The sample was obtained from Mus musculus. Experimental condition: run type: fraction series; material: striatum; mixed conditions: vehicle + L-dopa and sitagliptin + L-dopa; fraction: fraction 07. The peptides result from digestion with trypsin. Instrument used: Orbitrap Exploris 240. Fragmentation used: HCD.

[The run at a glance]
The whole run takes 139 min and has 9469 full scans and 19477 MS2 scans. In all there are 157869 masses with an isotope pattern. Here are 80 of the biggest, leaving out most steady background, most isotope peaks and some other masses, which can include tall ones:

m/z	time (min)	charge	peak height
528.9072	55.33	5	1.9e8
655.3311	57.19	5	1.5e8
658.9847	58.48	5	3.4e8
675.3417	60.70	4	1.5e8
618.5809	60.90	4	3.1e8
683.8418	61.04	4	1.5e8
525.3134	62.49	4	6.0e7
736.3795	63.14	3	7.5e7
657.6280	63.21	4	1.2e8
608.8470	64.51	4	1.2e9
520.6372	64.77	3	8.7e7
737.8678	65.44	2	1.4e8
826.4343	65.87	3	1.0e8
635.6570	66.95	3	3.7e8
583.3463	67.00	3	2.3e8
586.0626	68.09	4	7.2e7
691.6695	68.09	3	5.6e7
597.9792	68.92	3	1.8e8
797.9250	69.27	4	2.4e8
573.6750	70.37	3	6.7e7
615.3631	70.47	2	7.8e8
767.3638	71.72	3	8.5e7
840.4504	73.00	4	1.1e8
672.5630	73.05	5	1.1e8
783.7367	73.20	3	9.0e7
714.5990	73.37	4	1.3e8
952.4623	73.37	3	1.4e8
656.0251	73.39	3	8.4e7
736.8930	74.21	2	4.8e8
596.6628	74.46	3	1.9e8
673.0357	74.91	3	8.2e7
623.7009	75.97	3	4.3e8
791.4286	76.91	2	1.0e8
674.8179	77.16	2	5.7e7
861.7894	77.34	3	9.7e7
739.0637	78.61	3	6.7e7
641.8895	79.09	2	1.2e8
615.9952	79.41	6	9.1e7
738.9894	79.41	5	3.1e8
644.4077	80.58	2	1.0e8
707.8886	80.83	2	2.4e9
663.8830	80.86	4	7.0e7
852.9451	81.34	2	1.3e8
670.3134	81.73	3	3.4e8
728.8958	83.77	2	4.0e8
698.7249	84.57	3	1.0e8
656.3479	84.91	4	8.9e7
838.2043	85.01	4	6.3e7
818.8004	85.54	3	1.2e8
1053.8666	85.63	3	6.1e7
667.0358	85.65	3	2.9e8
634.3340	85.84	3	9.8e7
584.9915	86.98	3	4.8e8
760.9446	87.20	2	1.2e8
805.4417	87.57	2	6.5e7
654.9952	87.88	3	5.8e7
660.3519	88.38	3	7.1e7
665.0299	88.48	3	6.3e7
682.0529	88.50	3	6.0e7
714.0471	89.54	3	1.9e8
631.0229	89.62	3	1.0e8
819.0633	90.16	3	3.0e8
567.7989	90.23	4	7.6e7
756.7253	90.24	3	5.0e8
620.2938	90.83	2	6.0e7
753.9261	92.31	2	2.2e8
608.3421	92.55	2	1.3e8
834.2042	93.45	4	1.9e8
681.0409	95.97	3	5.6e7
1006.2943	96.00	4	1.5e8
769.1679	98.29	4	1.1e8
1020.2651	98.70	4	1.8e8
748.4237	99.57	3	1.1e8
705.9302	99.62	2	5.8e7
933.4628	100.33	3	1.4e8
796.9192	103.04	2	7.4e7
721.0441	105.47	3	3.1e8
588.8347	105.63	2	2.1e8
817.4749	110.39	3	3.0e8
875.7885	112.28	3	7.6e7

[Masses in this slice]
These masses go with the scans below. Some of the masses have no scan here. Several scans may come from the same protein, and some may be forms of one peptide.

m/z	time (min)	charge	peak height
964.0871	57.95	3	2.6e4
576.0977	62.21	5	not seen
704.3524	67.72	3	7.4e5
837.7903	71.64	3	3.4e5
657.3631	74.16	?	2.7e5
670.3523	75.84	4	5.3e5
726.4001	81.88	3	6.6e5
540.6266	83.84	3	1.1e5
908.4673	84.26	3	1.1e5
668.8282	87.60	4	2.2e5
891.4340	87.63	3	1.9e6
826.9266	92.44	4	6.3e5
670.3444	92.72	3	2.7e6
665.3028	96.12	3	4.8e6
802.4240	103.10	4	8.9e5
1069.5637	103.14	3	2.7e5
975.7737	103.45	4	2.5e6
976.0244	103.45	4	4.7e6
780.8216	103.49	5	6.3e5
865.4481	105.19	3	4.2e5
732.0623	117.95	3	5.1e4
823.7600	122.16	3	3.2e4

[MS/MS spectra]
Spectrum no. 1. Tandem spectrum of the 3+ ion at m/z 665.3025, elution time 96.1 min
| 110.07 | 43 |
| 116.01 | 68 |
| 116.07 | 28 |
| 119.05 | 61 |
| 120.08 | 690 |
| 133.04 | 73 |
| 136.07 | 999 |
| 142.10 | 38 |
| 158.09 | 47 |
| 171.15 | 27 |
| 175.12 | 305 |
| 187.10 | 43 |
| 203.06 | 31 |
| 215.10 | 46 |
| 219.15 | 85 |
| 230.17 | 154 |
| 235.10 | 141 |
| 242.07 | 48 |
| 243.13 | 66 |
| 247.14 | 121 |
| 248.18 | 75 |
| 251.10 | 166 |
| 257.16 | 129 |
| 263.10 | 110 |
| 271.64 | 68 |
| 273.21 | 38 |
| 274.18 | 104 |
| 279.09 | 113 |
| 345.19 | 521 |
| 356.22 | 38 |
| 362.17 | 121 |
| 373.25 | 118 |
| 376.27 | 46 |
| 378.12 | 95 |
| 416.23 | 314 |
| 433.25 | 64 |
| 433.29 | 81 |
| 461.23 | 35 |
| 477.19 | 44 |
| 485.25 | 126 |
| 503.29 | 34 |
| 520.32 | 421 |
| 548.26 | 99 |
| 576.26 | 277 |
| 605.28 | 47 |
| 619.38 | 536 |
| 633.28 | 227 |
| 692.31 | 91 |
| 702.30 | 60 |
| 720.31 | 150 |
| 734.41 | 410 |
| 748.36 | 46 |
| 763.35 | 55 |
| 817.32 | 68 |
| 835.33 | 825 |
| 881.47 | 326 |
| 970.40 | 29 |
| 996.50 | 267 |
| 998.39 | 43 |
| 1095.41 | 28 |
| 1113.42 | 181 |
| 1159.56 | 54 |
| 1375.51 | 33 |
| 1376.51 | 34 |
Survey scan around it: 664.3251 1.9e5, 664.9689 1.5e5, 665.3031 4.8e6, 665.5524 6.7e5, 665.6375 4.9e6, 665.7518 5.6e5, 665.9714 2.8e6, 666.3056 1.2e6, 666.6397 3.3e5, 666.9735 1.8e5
Interpretation: (tmt)-N(deam)AC(cam)GSDYDFDVFVVR [0.99]
Protein: NADH dehydrogenase [ubiquinone] flavoprotein 1, mitochondrial (Ndufv1, Q91YT0)
Annotation: 120.08 is Imm-F | 133.04 is Imm-C(cam) | 136.07 is Imm-Y | 158.09 is y1-NH3 | 175.12 is y1 | 187.10 is DV-CO internal | 203.06 is SD internal | 215.10 is DV internal | 219.15 is VF-CO internal | 230.17 is cleaved tag | 235.10 is DF-CO internal | 247.14 is VF internal | 251.10 is DY-CO internal | 257.16 is y2-NH3 | 263.10 is DF internal | 274.18 is y2 | 279.09 is DY internal | 345.19 is b1 | 356.22 is y3-NH3 | 362.17 is FDV internal | 373.25 is y3 | 378.12 is DFD internal | 416.23 is b2 | 461.23 is DVFV internal | 477.19 is DFDV internal | 503.29 is y4-NH3 | 520.32 is y4 | 548.26 is a3 | 576.26 is b3 | 605.28 is a4 | 619.38 is y5 | 633.28 is b4 | 692.31 is a5 | 702.30 is b5-H2O | 720.31 is b5 | 734.41 is y6 | 817.32 is b6-H2O | 835.33 is b6 | 881.47 is y7 | 970.40 is a7 | 996.50 is y8 | 998.39 is b7 | 1095.41 is b8-H2O | 1113.42 is b8 | 1159.56 is y9 | 1375.51 is b10 | 1376.51 is b10 M+1

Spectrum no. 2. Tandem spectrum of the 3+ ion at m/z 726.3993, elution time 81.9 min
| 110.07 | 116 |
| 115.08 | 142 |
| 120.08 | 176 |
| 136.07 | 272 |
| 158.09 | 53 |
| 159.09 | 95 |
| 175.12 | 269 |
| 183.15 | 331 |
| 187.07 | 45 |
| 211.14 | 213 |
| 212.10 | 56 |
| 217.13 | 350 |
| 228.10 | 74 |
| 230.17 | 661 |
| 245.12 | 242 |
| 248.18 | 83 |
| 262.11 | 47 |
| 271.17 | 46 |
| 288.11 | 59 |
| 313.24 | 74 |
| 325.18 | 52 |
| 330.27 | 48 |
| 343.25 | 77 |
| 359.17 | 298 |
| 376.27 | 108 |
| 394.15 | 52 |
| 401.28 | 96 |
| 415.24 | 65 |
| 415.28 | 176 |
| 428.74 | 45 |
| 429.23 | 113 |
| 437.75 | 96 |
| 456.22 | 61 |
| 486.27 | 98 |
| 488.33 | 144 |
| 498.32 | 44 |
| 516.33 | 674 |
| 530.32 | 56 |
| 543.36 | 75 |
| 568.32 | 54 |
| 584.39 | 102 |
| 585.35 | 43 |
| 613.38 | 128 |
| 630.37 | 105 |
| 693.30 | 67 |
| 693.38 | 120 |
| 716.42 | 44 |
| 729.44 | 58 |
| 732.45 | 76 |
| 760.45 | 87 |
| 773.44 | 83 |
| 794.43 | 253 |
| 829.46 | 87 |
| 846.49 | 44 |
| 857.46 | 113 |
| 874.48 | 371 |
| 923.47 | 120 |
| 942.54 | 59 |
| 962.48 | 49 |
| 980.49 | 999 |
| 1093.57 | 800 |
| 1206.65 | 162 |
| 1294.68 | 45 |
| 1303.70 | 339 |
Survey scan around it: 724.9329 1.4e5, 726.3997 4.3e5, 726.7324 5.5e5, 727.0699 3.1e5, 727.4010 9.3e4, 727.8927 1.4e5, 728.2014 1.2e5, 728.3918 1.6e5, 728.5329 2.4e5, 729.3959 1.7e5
Interpretation: TGK(tmt)PFNPLLGETYELIR [0.99]
Protein: Oxysterol-binding protein-related protein 2 (Osbpl2, Q8BX94)
Annotation: 120.08 is Imm-F | 136.07 is Imm-Y | 158.09 is y1-NH3 | 175.12 is y1 | 183.15 is PL-CO internal | 187.07 is GE internal | 211.14 is PL internal | 212.10 is NP internal | 217.13 is PF-CO internal | 230.17 is cleaved tag | 245.12 is PF internal | 262.11 is FN internal | 271.17 is y2-NH3 | 288.11 is GET internal | 325.18 is NPL internal | 359.17 is PFN internal | 394.15 is ETY internal | 401.28 is y3 | 415.28 is GK(tmt) internal | 428.74 is b6-H2O++ | 429.23 is b6-NH3++ | 437.75 is b6++ | 456.22 is PFNP internal | 486.27 is b7++ | 488.33 is a3 | 498.32 is b3-H2O | 516.33 is b3 | 530.32 is y4 | 613.38 is b4 | 693.38 is y5 | 716.42 is K(tmt)PFN internal | 732.45 is a5 | 760.45 is b5 | 794.43 is y6 | 846.49 is a6 | 857.46 is b6-NH3 | 874.48 is b6 | 923.47 is y7 | 962.48 is y8-H2O | 980.49 is y8 | 1093.57 is y9 | 1206.65 is y10 | 1303.70 is y11

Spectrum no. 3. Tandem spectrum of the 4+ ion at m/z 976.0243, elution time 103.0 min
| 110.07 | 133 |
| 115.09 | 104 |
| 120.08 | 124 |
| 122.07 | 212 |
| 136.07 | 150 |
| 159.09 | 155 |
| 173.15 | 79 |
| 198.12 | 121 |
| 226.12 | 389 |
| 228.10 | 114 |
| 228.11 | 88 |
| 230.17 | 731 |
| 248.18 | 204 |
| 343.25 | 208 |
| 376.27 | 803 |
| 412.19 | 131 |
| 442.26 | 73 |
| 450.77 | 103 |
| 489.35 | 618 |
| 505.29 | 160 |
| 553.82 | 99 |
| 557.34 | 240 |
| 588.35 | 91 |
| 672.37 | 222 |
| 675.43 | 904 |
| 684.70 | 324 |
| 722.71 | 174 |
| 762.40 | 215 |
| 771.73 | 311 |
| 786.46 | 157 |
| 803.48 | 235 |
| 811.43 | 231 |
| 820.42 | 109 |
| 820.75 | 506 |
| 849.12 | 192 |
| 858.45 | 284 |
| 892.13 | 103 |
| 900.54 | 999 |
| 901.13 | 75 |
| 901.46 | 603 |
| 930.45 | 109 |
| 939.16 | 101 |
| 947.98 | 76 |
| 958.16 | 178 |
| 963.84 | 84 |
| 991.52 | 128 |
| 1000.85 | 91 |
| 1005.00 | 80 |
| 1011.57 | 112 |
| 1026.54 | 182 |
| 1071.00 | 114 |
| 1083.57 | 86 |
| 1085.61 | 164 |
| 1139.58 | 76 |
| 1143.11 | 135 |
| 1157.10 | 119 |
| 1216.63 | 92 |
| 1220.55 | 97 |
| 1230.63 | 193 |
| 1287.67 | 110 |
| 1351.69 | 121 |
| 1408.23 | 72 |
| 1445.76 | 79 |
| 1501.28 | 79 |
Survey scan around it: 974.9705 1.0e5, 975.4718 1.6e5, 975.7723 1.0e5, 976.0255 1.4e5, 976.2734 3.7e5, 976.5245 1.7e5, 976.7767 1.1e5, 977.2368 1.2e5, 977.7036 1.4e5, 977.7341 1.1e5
Interpretation: (tmt)-IVDDEEYEK(tmt)K(tmt)DNFFIELGQPQWLK(tmt) via the M+1 peak [0.99]
Protein: Sodium/calcium exchanger 2 (Slc8a2, Q8K596)
Annotation: 120.08 is Imm-F | 136.07 is Imm-Y | 159.09 is Imm-W | 198.12 is QP-CO internal | 226.12 is QP internal | 230.17 is cleaved tag | 343.25 is b1 | 376.27 is y1 | 412.19 is PQW internal | 442.26 is y5-NH3++ | 450.77 is y5++ | 489.35 is y2 | 557.34 is b3 | 672.37 is b4 | 675.43 is y3 | 684.70 is b11+++ | 722.71 is b12+++ | 771.73 is b13+++ | 786.46 is y4-NH3 | 803.48 is y4 | 820.75 is b14+++ | 858.45 is b15+++ | 900.54 is y5 | 901.46 is b16+++ | 930.45 is b6 | 939.16 is b17+++ | 958.16 is b18+++ | 1000.85 is b19+++ | 1011.57 is y6-NH3 | 1026.54 is b11++ | 1083.57 is b12++ | 1085.61 is y7 | 1157.10 is b13++ | 1230.63 is b14++ | 1351.69 is b16++ | 1408.23 is b17++

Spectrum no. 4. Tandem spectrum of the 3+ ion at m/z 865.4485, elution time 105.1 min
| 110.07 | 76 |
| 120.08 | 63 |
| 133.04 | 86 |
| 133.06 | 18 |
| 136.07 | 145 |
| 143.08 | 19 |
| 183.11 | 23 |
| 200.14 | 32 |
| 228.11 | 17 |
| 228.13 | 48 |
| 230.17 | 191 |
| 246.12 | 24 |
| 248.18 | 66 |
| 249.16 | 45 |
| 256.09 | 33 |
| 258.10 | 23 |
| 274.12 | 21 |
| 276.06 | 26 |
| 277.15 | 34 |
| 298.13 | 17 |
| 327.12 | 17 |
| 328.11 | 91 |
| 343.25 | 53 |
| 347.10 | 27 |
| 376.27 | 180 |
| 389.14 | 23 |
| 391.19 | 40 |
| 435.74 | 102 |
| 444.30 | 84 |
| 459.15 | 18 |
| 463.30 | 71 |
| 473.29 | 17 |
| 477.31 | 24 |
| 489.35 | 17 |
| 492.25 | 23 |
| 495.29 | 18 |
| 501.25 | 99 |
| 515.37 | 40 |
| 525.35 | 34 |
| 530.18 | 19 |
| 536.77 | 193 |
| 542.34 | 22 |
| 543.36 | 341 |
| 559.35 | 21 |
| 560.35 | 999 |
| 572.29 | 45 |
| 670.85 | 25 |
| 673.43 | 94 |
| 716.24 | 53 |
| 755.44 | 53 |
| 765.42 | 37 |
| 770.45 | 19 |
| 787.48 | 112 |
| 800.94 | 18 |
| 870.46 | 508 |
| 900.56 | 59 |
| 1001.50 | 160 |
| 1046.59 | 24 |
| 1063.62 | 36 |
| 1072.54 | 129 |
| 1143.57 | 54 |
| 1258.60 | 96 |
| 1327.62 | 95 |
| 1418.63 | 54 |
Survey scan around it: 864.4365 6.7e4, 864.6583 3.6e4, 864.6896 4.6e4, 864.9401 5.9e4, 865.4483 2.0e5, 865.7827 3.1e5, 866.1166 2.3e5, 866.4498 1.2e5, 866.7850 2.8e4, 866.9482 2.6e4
Interpretation: (tmt)-LTVPDDMAAN(deam)C(cam)IYLNIPSK(tmt) [0.99]
Protein: N(G),N(G)-dimethylarginine dimethylaminohydrolase 1 (Ddah1, Q9CWS0)
Annotation: 133.04 is Imm-C(cam) | 136.07 is Imm-Y | 143.08 is AA internal | 200.14 is LN-CO internal | 228.13 is LN internal | 230.17 is cleaved tag | 246.12 is C(cam)I-CO internal | 249.16 is IY-CO internal | 258.10 is AAN(deam) internal | 274.12 is C(cam)I internal | 276.06 is N(deam)C(cam) internal | 277.15 is IY internal | 328.11 is PDD internal | 343.25 is b1 | 347.10 is AN(deam)C(cam) internal | 376.27 is y1 | 389.14 is N(deam)C(cam)I internal | 391.19 is YLN internal | 444.30 is b2 | 459.15 is PDDM internal | 463.30 is y2 | 515.37 is a3 | 525.35 is b3-H2O | 530.18 is PDDMA internal | 542.34 is y3-H2O | 543.36 is b3 | 560.35 is y3 | 673.43 is y4 | 755.44 is b5 | 770.45 is y5-NH3 | 787.48 is y5 | 870.46 is b6 | 900.56 is y6 | 1001.50 is b7 | 1046.59 is y7-NH3 | 1063.62 is y7 | 1072.54 is b8 | 1143.57 is b9 | 1258.60 is b10 | 1418.63 is b11

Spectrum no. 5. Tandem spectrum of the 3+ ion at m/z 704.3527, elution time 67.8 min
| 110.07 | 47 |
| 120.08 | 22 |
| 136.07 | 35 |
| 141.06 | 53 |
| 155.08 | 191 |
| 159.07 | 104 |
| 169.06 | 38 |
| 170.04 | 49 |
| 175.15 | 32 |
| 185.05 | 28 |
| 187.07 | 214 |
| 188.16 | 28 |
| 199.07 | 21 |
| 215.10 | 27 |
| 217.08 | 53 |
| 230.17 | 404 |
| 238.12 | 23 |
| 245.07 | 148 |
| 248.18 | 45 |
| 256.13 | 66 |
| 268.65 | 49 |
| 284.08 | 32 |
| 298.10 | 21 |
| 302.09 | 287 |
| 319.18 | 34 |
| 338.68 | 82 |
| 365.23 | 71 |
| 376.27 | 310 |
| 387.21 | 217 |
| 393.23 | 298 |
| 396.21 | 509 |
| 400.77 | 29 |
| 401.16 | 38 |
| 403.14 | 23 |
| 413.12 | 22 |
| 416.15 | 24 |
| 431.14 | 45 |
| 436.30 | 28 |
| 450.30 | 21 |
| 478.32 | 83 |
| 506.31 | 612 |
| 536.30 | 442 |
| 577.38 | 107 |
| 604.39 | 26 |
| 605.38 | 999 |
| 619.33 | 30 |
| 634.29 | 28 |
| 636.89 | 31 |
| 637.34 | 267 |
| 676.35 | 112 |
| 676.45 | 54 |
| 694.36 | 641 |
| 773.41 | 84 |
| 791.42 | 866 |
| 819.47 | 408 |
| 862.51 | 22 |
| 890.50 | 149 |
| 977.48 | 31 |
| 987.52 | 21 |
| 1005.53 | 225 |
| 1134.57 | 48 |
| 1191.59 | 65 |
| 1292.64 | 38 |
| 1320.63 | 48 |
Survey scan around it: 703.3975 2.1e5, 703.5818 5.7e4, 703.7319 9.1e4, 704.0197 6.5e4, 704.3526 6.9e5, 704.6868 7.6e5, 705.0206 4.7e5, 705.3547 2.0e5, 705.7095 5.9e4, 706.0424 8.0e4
Interpretation: (tmt)-YLVVN(deam)ADEGEPGTC(cam)K(tmt) [0.98]
Protein: NADH dehydrogenase [ubiquinone] flavoprotein 1, mitochondrial (Ndufv1, Q91YT0)
Annotation: 136.07 is Imm-Y | 141.06 is GT-H2O internal | 155.08 is PG internal | 159.07 is GT internal | 187.07 is N(deam)A internal | 215.10 is VN(deam) internal | 217.08 is DE-CO internal | 230.17 is cleaved tag | 238.12 is PGT-H2O internal | 245.07 is DE internal | 256.13 is PGT internal | 268.65 is y2++ | 302.09 is N(deam)AD internal | 319.18 is y3++ | 338.68 is y4-H2O++ | 365.23 is a1 | 376.27 is y1 | 387.21 is y5-H2O++ | 393.23 is b1 | 396.21 is y5++ | 401.16 is VN(deam)AD internal | 416.15 is PGTC(cam) internal | 431.14 is N(deam)ADE internal | 478.32 is a2 | 506.31 is b2 | 536.30 is y2 | 577.38 is a3 | 605.38 is b3 | 619.33 is y3-H2O | 637.34 is y3 | 676.35 is y4-H2O | 694.36 is y4 | 773.41 is y5-H2O | 791.42 is y5 | 819.47 is b5 | 862.51 is a6 | 890.50 is b6 | 977.48 is y7 | 987.52 is b7-H2O | 1005.53 is b7 | 1134.57 is b8 | 1191.59 is b9 | 1292.64 is a10 | 1320.63 is b10

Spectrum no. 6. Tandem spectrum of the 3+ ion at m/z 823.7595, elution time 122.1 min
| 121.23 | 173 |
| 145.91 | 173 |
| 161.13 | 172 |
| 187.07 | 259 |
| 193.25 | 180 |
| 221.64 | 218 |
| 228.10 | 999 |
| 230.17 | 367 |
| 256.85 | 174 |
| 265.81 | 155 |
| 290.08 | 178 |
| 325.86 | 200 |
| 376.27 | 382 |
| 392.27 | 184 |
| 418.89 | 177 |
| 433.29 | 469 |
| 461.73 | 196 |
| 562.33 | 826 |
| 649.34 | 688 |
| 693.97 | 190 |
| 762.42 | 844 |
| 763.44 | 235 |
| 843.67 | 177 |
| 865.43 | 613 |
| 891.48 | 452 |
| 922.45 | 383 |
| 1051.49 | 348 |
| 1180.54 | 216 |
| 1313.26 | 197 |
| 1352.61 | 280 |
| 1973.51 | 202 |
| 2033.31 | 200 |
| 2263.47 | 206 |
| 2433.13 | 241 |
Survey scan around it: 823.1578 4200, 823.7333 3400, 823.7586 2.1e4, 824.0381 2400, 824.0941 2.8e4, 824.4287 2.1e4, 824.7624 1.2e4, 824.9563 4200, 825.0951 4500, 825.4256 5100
Interpretation: (tmt)-GAGAYICGEETALIESIEGK(tmt) [0.99]
Protein: NADH dehydrogenase [ubiquinone] flavoprotein 1, mitochondrial (Ndufv1, Q91YT0)
Annotation: 187.07 is GE internal | 230.17 is cleaved tag | 290.08 is CGE internal | 376.27 is y1 | 433.29 is y2 | 562.33 is y3 | 649.34 is b5 | 762.42 is b6 | 865.43 is b7 | 891.48 is y6 | 922.45 is b8 | 1051.49 is b9 | 1180.54 is b10 | 1352.61 is b12

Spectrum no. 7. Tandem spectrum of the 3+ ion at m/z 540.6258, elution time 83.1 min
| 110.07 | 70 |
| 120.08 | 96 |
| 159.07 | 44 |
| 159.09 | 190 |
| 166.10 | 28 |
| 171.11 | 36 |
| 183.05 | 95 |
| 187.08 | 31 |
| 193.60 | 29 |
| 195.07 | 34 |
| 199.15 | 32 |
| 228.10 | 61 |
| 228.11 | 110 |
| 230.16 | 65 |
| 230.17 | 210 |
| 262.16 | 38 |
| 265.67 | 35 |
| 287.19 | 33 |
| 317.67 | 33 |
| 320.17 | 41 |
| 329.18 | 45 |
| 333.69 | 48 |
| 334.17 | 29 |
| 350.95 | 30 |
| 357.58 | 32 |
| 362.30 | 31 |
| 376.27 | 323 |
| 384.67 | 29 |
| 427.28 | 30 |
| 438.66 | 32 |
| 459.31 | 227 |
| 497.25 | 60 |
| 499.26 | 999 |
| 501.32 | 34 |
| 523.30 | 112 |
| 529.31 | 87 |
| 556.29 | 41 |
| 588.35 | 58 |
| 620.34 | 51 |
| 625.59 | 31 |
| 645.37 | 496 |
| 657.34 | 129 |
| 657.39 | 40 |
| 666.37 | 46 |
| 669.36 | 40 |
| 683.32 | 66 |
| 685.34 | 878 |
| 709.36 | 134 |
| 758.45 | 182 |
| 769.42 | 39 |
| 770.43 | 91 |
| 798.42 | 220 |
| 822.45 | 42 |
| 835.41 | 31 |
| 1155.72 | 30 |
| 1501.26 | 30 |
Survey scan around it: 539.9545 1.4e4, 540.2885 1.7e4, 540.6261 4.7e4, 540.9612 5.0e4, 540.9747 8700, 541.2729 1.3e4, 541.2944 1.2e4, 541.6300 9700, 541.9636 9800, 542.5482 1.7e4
Interpretation: (tmt)-GPDWILGEM(ox)K(tmt) [0.99]
Protein: NADH dehydrogenase [ubiquinone] flavoprotein 1, mitochondrial (Ndufv1, Q91YT0)
Annotation: 159.09 is Imm-W | 171.11 is LG internal | 230.16 is y2-CH4SO++ | 230.17 is cleaved tag | 262.16 is y2++ | 287.19 is b1 | 317.67 is y3-H2O++ | 376.27 is y1 | 459.31 is y2-CH4SO | 499.26 is b3 | 523.30 is y2 | 588.35 is y3-CH4SO | 645.37 is y4-CH4SO | 657.34 is a4 | 685.34 is b4 | 709.36 is y4 | 758.45 is y5-CH4SO | 770.43 is a5 | 798.42 is b5 | 822.45 is y5

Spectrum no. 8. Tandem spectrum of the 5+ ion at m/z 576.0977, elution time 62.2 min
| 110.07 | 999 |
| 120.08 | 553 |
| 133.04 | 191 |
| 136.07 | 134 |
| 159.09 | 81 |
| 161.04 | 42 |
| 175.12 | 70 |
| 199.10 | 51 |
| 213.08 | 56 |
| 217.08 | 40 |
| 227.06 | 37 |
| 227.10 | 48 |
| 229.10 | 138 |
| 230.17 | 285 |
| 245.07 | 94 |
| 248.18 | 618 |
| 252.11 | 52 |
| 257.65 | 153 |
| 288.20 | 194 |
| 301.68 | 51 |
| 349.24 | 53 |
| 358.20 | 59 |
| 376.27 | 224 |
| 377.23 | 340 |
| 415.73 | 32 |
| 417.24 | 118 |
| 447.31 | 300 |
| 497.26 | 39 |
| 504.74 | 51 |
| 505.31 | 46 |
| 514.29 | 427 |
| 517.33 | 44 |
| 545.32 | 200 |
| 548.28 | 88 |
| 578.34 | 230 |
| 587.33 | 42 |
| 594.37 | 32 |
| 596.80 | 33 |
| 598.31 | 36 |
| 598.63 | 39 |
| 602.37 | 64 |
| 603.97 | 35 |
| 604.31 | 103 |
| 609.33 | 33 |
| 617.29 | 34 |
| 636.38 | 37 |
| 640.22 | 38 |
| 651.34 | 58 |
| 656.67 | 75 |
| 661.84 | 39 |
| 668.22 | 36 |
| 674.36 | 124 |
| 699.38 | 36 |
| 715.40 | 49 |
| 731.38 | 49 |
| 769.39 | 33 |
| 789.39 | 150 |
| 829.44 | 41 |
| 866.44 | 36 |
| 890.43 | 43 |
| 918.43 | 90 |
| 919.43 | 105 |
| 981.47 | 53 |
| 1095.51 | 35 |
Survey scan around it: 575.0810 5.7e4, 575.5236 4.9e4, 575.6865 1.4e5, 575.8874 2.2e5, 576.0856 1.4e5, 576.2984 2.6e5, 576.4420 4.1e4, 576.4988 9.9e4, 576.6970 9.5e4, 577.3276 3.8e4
Interpretation: none found

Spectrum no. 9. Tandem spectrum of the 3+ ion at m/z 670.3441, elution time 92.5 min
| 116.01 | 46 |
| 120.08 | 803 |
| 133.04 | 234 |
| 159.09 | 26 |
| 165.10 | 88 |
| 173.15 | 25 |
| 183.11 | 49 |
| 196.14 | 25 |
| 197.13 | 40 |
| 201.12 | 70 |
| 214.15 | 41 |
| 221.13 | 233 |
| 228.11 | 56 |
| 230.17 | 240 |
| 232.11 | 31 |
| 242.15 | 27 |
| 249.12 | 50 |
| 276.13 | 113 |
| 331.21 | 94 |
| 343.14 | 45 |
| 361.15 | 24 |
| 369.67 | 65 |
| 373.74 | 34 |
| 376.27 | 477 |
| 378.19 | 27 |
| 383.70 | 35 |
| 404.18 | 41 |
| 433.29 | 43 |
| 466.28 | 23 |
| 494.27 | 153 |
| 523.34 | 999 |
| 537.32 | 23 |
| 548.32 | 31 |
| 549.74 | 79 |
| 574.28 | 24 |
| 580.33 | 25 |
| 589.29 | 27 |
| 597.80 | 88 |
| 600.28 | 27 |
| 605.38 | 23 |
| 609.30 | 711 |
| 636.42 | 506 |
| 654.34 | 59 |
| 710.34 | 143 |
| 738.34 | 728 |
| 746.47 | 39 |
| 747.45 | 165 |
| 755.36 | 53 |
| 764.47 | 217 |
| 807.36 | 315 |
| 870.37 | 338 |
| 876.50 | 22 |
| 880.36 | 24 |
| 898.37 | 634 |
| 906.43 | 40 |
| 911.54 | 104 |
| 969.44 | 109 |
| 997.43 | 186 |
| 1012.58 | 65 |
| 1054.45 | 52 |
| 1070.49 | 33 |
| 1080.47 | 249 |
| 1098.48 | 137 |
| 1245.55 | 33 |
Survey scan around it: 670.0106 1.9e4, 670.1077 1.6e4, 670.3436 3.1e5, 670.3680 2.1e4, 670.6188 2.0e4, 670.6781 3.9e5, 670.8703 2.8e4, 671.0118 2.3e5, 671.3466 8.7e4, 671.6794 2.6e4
Interpretation: (tmt)-TYDEC(cam)VTFQLFK(tmt) [0.99]
Protein: Calcipressin-2 (Rcan2, Q9JHG2)
Annotation: 120.08 is Imm-F | 133.04 is Imm-C(cam) | 183.11 is VT-H2O internal | 201.12 is VT internal | 214.15 is QL-CO internal | 221.13 is TF-CO internal | 230.17 is cleaved tag | 242.15 is QL internal | 249.12 is TF internal | 276.13 is FQ internal | 331.21 is b1 | 343.14 is C(cam)VT-H2O internal | 361.15 is C(cam)VT internal | 376.27 is y1 | 466.28 is a2 | 494.27 is b2 | 523.34 is y2 | 609.30 is b3 | 636.42 is y3 | 710.34 is a4 | 738.34 is b4 | 746.47 is y4-H2O | 747.45 is y4-NH3 | 764.47 is y4 | 870.37 is a5 | 880.36 is b5-H2O | 898.37 is b5 | 911.54 is y5 | 969.44 is a6 | 997.43 is b6 | 1012.58 is y6 | 1070.49 is a7 | 1080.47 is b7-H2O | 1098.48 is b7 | 1245.55 is b8

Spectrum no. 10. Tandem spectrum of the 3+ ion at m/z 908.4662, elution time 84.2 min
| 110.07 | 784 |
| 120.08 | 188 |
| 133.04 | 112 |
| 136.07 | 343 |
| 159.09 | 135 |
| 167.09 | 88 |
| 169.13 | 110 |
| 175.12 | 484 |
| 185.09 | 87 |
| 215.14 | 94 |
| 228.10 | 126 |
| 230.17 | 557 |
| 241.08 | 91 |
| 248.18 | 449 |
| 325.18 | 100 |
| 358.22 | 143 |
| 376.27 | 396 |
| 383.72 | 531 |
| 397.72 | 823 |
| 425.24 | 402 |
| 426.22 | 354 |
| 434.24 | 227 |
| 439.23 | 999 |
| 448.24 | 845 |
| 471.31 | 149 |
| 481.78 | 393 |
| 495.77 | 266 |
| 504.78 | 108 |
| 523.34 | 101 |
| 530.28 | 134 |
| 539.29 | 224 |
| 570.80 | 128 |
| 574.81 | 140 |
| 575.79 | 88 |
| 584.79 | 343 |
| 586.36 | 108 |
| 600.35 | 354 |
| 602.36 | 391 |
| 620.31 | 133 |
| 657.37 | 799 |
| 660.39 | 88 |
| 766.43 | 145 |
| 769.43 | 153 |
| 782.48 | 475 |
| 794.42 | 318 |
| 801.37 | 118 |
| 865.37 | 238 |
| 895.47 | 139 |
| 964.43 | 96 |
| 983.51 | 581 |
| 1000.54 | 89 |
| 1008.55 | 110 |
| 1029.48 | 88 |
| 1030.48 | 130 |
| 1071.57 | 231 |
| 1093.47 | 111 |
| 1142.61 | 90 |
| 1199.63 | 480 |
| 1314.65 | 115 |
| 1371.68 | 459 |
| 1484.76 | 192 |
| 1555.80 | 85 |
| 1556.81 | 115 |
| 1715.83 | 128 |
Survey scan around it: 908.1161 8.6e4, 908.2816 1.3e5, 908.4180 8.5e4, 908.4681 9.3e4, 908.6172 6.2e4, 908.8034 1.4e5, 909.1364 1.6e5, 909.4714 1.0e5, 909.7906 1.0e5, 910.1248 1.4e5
Interpretation: (tmt)-QIEGHTIC(cam)ALGDGAAW(diox)PVQGLIR [0.90]
Protein: NADH dehydrogenase [ubiquinone] flavoprotein 1, mitochondrial (Ndufv1, Q91YT0)
Annotation: 110.07 is Imm-H | 133.04 is Imm-C(cam) | 159.09 is Imm-W | 175.12 is y1 | 215.14 is TI internal | 230.17 is cleaved tag | 325.18 is PVQ internal | 358.22 is b1 | 397.72 is b5++ | 439.23 is b6-H2O++ | 448.24 is b6++ | 471.31 is b2 | 495.77 is b7-H2O++ | 504.78 is b7++ | 575.79 is b8-H2O++ | 584.79 is b8++ | 586.36 is y5 | 600.35 is b3 | 620.31 is b9++ | 657.37 is b4 | 766.43 is a5 | 782.48 is y7 | 794.42 is b5 | 895.47 is b6 | 983.51 is y8-NH3 | 1000.54 is y8 | 1008.55 is b7 | 1071.57 is y9 | 1142.61 is y10 | 1199.63 is y11 | 1314.65 is y12 | 1371.68 is y13 | 1484.76 is y14 | 1555.80 is y15 | 1556.81 is y15 M+1 | 1715.83 is y16

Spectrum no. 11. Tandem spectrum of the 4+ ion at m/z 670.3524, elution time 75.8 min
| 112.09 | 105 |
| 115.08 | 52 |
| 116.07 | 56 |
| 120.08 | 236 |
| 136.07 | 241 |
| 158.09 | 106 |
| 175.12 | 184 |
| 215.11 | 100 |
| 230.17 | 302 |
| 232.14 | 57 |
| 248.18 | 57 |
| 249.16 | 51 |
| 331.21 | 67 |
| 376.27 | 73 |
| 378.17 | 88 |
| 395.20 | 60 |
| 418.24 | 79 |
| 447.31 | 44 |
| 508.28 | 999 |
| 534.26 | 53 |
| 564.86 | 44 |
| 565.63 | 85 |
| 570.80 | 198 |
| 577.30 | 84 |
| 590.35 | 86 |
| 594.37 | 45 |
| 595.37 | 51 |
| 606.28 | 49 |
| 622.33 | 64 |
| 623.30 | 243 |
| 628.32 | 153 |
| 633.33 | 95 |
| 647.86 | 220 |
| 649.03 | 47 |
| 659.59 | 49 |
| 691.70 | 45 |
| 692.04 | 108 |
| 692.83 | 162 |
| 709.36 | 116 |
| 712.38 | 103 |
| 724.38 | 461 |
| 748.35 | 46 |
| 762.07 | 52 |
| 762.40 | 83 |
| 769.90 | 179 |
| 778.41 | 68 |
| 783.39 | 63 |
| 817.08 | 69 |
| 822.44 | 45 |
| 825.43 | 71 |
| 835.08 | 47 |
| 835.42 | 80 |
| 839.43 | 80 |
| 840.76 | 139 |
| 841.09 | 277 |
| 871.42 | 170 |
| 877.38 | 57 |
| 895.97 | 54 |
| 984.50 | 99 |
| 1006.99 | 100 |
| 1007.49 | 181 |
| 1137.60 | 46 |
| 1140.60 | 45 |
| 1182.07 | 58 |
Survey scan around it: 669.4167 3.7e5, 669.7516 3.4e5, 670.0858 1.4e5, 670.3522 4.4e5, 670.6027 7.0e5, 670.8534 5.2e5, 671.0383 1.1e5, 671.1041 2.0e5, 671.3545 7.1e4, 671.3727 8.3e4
Interpretation: (tmt)-TSFGSLK(tmt)DEDRIFTN(deam)LYGR [0.99]
Protein: NADH dehydrogenase [ubiquinone] flavoprotein 1, mitochondrial (Ndufv1, Q91YT0)
Annotation: 112.09 is Imm-R-NH3 | 120.08 is Imm-F | 136.07 is Imm-Y | 158.09 is y1-NH3 | 175.12 is y1 | 215.11 is y2-NH3 | 230.17 is cleaved tag | 232.14 is y2 | 331.21 is b1 | 378.17 is y3-NH3 | 395.20 is y3 | 418.24 is b2 | 508.28 is y4 | 565.63 is b11+++ | 570.80 is y9++ | 590.35 is b7++ | 606.28 is y5-NH3 | 622.33 is b4 | 623.30 is y5 | 628.32 is y10++ | 647.86 is b8++ | 692.83 is y11++ | 709.36 is b5 | 712.38 is b9++ | 724.38 is b15+++ | 762.07 is b16+++ | 762.40 is b16+++ M+1 | 769.90 is b10++ | 783.39 is y18+++ | 822.44 is b6 | 839.43 is b11-NH3++ | 871.42 is y7 | 895.97 is b12-NH3++ | 984.50 is y8 | 1140.60 is y9

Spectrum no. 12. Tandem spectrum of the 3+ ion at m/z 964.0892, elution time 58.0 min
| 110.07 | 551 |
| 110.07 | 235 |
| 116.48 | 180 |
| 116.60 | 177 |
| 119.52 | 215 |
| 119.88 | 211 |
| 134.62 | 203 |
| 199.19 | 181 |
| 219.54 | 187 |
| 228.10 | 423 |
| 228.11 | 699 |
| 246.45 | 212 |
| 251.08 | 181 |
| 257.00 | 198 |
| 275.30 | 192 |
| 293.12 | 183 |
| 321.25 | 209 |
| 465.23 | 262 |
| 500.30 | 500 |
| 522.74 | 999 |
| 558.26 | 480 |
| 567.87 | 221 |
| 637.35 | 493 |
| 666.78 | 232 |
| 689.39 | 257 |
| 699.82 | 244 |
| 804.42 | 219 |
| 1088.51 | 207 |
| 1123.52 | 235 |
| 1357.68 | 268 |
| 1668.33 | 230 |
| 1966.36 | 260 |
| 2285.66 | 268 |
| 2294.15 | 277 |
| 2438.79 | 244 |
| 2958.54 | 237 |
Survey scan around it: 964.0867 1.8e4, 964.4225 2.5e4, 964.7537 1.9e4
Interpretation: (tmt)-GGGVHYEDAC(cam)GELEFGDDETM(ox)K(tmt) [0.90]
Protein: Sodium/calcium exchanger 2 (Slc8a2, Q8K596)
Annotation: 110.07 is Imm-H | 465.23 is b7++ | 500.30 is b4 | 522.74 is b8++ | 558.26 is b9++ | 637.35 is b5 | 666.78 is b11++ | 689.39 is y4-CH4SO | 804.42 is y5-CH4SO

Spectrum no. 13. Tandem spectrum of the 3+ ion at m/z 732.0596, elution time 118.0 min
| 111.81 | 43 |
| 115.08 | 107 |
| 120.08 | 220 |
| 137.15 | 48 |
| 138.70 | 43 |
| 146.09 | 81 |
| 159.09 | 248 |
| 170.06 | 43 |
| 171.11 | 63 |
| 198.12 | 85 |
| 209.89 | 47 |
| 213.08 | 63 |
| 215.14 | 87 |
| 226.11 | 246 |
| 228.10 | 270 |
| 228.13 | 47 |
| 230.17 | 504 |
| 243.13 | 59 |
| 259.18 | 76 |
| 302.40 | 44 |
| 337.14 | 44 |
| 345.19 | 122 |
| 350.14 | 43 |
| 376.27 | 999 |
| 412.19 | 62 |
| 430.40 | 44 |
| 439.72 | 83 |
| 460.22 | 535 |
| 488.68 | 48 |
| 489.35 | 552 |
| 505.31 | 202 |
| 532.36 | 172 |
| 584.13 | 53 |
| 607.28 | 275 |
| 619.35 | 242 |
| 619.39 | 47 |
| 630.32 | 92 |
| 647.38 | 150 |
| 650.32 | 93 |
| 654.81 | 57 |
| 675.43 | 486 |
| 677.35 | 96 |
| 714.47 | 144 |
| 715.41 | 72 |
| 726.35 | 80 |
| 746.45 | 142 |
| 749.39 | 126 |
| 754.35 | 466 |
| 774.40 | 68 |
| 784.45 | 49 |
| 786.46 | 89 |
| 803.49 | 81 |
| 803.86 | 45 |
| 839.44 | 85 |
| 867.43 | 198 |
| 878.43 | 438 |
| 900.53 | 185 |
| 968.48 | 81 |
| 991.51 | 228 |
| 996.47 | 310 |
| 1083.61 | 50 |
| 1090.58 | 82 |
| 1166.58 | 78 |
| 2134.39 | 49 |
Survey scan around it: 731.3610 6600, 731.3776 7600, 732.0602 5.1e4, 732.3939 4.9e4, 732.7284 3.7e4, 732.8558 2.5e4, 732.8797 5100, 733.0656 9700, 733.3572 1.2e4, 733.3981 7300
Interpretation: (tmt)-DN(deam)FFIELGQPQWLK(tmt) [0.99]
Protein: Sodium/calcium exchanger 2 (Slc8a2, Q8K596)
Annotation: 120.08 is Imm-F | 159.09 is Imm-W | 171.11 is LG internal | 198.12 is QP-CO internal | 215.14 is IE-CO internal | 226.11 is QP internal | 230.17 is cleaved tag | 243.13 is IE internal | 345.19 is b1 | 376.27 is y1 | 412.19 is PQW internal | 460.22 is b2 | 489.35 is y2 | 607.28 is b3 | 675.43 is y3 | 726.35 is a4 | 754.35 is b4 | 786.46 is y4-NH3 | 803.49 is y4 | 839.44 is a5 | 867.43 is b5 | 900.53 is y5 | 968.48 is a6 | 996.47 is b6 | 1166.58 is b8

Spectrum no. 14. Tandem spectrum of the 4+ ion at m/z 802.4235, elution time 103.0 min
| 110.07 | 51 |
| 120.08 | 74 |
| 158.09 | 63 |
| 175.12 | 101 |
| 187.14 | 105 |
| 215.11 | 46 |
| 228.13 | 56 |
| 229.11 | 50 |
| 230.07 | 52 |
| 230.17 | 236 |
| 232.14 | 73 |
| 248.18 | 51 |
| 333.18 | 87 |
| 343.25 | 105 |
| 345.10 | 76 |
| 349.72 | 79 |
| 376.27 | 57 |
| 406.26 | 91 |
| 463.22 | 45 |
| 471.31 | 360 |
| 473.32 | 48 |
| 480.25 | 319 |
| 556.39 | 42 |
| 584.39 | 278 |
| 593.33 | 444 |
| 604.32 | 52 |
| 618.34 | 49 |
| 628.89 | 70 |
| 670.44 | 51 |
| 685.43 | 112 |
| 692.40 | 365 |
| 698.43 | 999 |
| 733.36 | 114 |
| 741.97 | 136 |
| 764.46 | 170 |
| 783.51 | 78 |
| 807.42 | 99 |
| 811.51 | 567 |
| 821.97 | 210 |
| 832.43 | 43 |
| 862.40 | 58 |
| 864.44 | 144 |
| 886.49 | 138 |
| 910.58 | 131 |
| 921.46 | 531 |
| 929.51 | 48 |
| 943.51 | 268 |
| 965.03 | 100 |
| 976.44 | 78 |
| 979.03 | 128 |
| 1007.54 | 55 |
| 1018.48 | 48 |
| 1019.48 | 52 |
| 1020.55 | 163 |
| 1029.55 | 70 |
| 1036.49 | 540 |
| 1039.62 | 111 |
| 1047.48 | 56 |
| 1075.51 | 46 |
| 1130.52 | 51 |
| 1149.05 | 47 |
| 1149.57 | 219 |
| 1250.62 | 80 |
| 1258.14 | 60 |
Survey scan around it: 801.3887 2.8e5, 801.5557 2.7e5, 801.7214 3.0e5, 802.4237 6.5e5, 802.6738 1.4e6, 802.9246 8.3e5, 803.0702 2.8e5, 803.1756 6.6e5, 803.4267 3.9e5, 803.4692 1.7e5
Interpretation: (tmt)-LQLNIVEMK(tmt)DENATLDGGDVLFTGR [0.99]
Protein: N(G),N(G)-dimethylarginine dimethylaminohydrolase 1 (Ddah1, Q9CWS0)
Annotation: 120.08 is Imm-F | 158.09 is y1-NH3 | 175.12 is y1 | 215.11 is y2-NH3 | 228.13 is LN internal | 229.11 is VE internal | 230.07 is DGG internal | 230.17 is cleaved tag | 232.14 is y2 | 333.18 is y3 | 343.25 is b1 | 345.10 is DGGD internal | 463.22 is y4-NH3 | 471.31 is b2 | 480.25 is y4 | 556.39 is a3 | 584.39 is b3 | 593.33 is y5 | 604.32 is MK(tmt)D internal | 618.34 is EMK(tmt) internal | 670.44 is a4 | 692.40 is y6 | 698.43 is b4 | 733.36 is EMK(tmt)D internal | 764.46 is b9++ | 783.51 is a5 | 807.42 is y7 | 811.51 is b5 | 821.97 is b10++ | 864.44 is y8 | 886.49 is b11++ | 910.58 is b6 | 921.46 is y9 | 943.51 is b12++ | 979.03 is b13++ | 1018.48 is y10-H2O | 1019.48 is y10-H2O M+1 | 1020.55 is b14-H2O++ | 1029.55 is b14++ | 1036.49 is y10 | 1039.62 is b7 | 1149.05 is y19++ | 1149.57 is y11 | 1250.62 is y12 | 1258.14 is b19++

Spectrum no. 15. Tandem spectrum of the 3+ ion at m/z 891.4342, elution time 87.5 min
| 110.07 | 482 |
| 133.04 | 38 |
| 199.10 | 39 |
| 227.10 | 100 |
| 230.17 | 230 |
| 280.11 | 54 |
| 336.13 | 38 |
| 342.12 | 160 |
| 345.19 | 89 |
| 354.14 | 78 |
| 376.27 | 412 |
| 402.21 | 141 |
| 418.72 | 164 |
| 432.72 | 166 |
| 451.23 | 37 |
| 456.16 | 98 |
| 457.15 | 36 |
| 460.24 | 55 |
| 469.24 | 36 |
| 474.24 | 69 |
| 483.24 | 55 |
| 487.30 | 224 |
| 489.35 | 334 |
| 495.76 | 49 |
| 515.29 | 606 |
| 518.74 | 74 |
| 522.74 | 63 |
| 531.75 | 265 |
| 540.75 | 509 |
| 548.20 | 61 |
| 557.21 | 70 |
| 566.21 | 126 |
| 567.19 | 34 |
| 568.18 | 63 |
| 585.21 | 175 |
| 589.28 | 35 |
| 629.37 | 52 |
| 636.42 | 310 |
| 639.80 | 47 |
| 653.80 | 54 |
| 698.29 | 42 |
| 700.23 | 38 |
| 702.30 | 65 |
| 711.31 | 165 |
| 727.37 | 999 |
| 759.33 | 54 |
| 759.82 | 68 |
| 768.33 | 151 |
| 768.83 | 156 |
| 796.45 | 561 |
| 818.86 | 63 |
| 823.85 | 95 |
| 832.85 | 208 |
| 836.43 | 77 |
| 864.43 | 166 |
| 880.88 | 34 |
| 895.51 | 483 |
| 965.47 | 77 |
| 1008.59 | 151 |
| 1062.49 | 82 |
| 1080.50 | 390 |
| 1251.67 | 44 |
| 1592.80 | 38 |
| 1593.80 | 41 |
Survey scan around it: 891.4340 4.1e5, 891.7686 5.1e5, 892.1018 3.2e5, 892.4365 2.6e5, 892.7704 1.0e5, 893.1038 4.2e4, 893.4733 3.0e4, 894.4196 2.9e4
Interpretation: (tmt)-N(deam)GLPDHTDPEDNEIVC(cam)FLK(tmt) [0.99]
Protein: GTPase-activating protein and VPS9 domain-containing protein 1 (Gapvd1, Q6PAR5)
Annotation: 110.07 is Imm-H | 133.04 is Imm-C(cam) | 199.10 is PE-CO internal | 227.10 is PE internal | 230.17 is cleaved tag | 336.13 is DHT-H2O internal | 342.12 is DPE internal | 345.19 is b1 | 354.14 is DHT internal | 376.27 is y1 | 402.21 is b2 | 432.72 is b6++ | 456.16 is PEDN internal | 457.15 is DPED internal | 474.24 is b7-H2O++ | 483.24 is b7++ | 487.30 is a3 | 489.35 is y2 | 515.29 is b3 | 531.75 is b8-H2O++ | 540.75 is b8++ | 566.21 is PDHTD internal | 585.21 is PEDNE internal | 589.28 is b9++ | 636.42 is y3 | 653.80 is b10++ | 698.29 is PEDNEI internal | 702.30 is b11-H2O++ | 711.31 is b11++ | 727.37 is b5 | 759.33 is b12-H2O++ | 759.82 is b12-NH3++ | 768.33 is b12++ | 768.83 is b12++ M+1 | 796.45 is y4 | 823.85 is b13-H2O++ | 832.85 is b13++ | 836.43 is a6 | 864.43 is b6 | 880.88 is b14-NH3++ | 895.51 is y5 | 965.47 is b7 | 1008.59 is y6 | 1062.49 is b8-H2O | 1080.50 is b8 | 1251.67 is y8 | 1592.80 is y11 | 1593.80 is y11 M+1

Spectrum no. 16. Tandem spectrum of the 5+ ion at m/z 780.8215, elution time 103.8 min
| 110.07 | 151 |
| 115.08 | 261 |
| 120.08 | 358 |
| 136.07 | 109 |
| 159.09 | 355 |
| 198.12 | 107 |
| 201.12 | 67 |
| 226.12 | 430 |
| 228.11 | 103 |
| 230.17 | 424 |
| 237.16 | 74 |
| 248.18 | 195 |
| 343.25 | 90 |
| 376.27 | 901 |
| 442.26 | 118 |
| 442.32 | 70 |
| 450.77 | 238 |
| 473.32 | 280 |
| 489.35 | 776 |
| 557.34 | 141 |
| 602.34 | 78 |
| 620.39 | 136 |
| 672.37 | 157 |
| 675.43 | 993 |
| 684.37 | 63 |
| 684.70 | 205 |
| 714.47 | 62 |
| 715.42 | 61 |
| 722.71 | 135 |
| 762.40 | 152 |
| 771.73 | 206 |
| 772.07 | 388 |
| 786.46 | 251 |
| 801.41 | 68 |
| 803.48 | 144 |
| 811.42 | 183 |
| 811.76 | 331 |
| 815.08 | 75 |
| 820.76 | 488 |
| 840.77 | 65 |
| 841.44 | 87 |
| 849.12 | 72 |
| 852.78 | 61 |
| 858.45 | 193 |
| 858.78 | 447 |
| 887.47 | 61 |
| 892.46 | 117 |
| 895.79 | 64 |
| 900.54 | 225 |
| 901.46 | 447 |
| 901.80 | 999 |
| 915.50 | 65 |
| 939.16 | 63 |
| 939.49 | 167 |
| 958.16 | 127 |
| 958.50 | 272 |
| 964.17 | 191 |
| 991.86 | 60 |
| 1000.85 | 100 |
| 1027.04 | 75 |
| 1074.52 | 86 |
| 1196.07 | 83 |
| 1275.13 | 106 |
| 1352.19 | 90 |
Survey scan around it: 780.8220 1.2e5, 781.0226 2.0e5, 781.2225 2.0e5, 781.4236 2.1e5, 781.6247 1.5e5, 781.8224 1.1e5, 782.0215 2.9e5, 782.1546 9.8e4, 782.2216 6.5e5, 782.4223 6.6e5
Against scan 13, the neutral mass is about 1705.91 Da heavier. Shared peaks include that scan's y1, y2, y3, y4 and y5.
Interpretation: (tmt)-IVDDEEYEK(tmt)K(tmt)DNFFIELGQPQWLK(tmt) [0.99]
Protein: Sodium/calcium exchanger 2 (Slc8a2, Q8K596)
Annotation: 120.08 is Imm-F | 136.07 is Imm-Y | 159.09 is Imm-W | 198.12 is QP-CO internal | 226.12 is QP internal | 230.17 is cleaved tag | 343.25 is b1 | 376.27 is y1 | 442.26 is y5-NH3++ | 442.32 is b2 | 450.77 is y5++ | 489.35 is y2 | 557.34 is b3 | 672.37 is b4 | 675.43 is y3 | 684.70 is b11+++ | 722.71 is b12+++ | 771.73 is b13+++ | 772.07 is b13+++ M+1 | 786.46 is y4-NH3 | 801.41 is b5 | 803.48 is y4 | 820.76 is b14+++ | 858.45 is b15+++ | 858.78 is b15+++ M+1 | 900.54 is y5 | 901.46 is b16+++ | 901.80 is b16+++ M+1 | 939.16 is b17+++ | 939.49 is b17+++ M+1 | 958.16 is b18+++ | 958.50 is b18+++ M+1 | 1000.85 is b19+++

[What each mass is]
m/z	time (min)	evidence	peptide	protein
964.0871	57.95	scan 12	(tmt)-GGGVHYEDAC(cam)GELEFGDDETM(ox)K(tmt)	Slc8a2
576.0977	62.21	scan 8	no label	-
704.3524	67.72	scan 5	(tmt)-YLVVN(deam)ADEGEPGTC(cam)K(tmt)	Ndufv1
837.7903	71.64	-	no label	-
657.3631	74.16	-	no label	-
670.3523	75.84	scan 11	(tmt)-TSFGSLK(tmt)DEDRIFTN(deam)LYGR	Ndufv1
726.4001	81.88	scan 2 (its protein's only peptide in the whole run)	TGK(tmt)PFNPLLGETYELIR	Osbpl2 (rests on one peptide)
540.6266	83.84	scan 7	(tmt)-GPDWILGEM(ox)K(tmt)	Ndufv1
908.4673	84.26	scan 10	(tmt)-QIEGHTIC(cam)ALGDGAAW(diox)PVQGLIR	Ndufv1
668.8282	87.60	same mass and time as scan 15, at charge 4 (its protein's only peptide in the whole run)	(tmt)-N(deam)GLPDHTDPEDNEIVC(cam)FLK(tmt)	Gapvd1 (rests on one peptide)
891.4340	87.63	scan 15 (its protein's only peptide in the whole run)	(tmt)-N(deam)GLPDHTDPEDNEIVC(cam)FLK(tmt)	Gapvd1 (rests on one peptide)
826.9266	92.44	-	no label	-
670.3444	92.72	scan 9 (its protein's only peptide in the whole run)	(tmt)-TYDEC(cam)VTFQLFK(tmt)	Rcan2 (rests on one peptide)
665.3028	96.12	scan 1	(tmt)-N(deam)AC(cam)GSDYDFDVFVVR	Ndufv1
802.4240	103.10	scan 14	(tmt)-LQLNIVEMK(tmt)DENATLDGGDVLFTGR	Ddah1
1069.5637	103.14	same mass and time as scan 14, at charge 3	(tmt)-LQLNIVEMK(tmt)DENATLDGGDVLFTGR	Ddah1
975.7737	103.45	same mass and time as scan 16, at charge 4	(tmt)-IVDDEEYEK(tmt)K(tmt)DNFFIELGQPQWLK(tmt)	Slc8a2
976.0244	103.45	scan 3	(tmt)-IVDDEEYEK(tmt)K(tmt)DNFFIELGQPQWLK(tmt) via the M+1 peak	Slc8a2
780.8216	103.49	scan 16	(tmt)-IVDDEEYEK(tmt)K(tmt)DNFFIELGQPQWLK(tmt)	Slc8a2
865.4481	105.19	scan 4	(tmt)-LTVPDDMAAN(deam)C(cam)IYLNIPSK(tmt)	Ddah1
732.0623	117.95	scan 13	(tmt)-DN(deam)FFIELGQPQWLK(tmt)	Slc8a2
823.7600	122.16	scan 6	(tmt)-GAGAYICGEETALIESIEGK(tmt)	Ndufv1

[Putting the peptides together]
- Scans 1, 5, 6, 7, 10 and 11: 6 peptides of NADH dehydrogenase [ubiquinone] flavoprotein 1, mitochondrial (Ndufv1, Q91YT0). These scans cover residues 30-48, 72-81, 112-126, 185-219 and 418-440 of its 464 residues.
- Scans 3, 12, 13 and 16: 3 peptides of Sodium/calcium exchanger 2 (Slc8a2, Q8K596). These scans cover residues 568-589 and 595-618 of its 921 residues.
- Scans 4 and 14: 2 peptides of N(G),N(G)-dimethylarginine dimethylaminohydrolase 1 (Ddah1, Q9CWS0). These scans cover residues 112-136 and 212-230 of its 285 residues.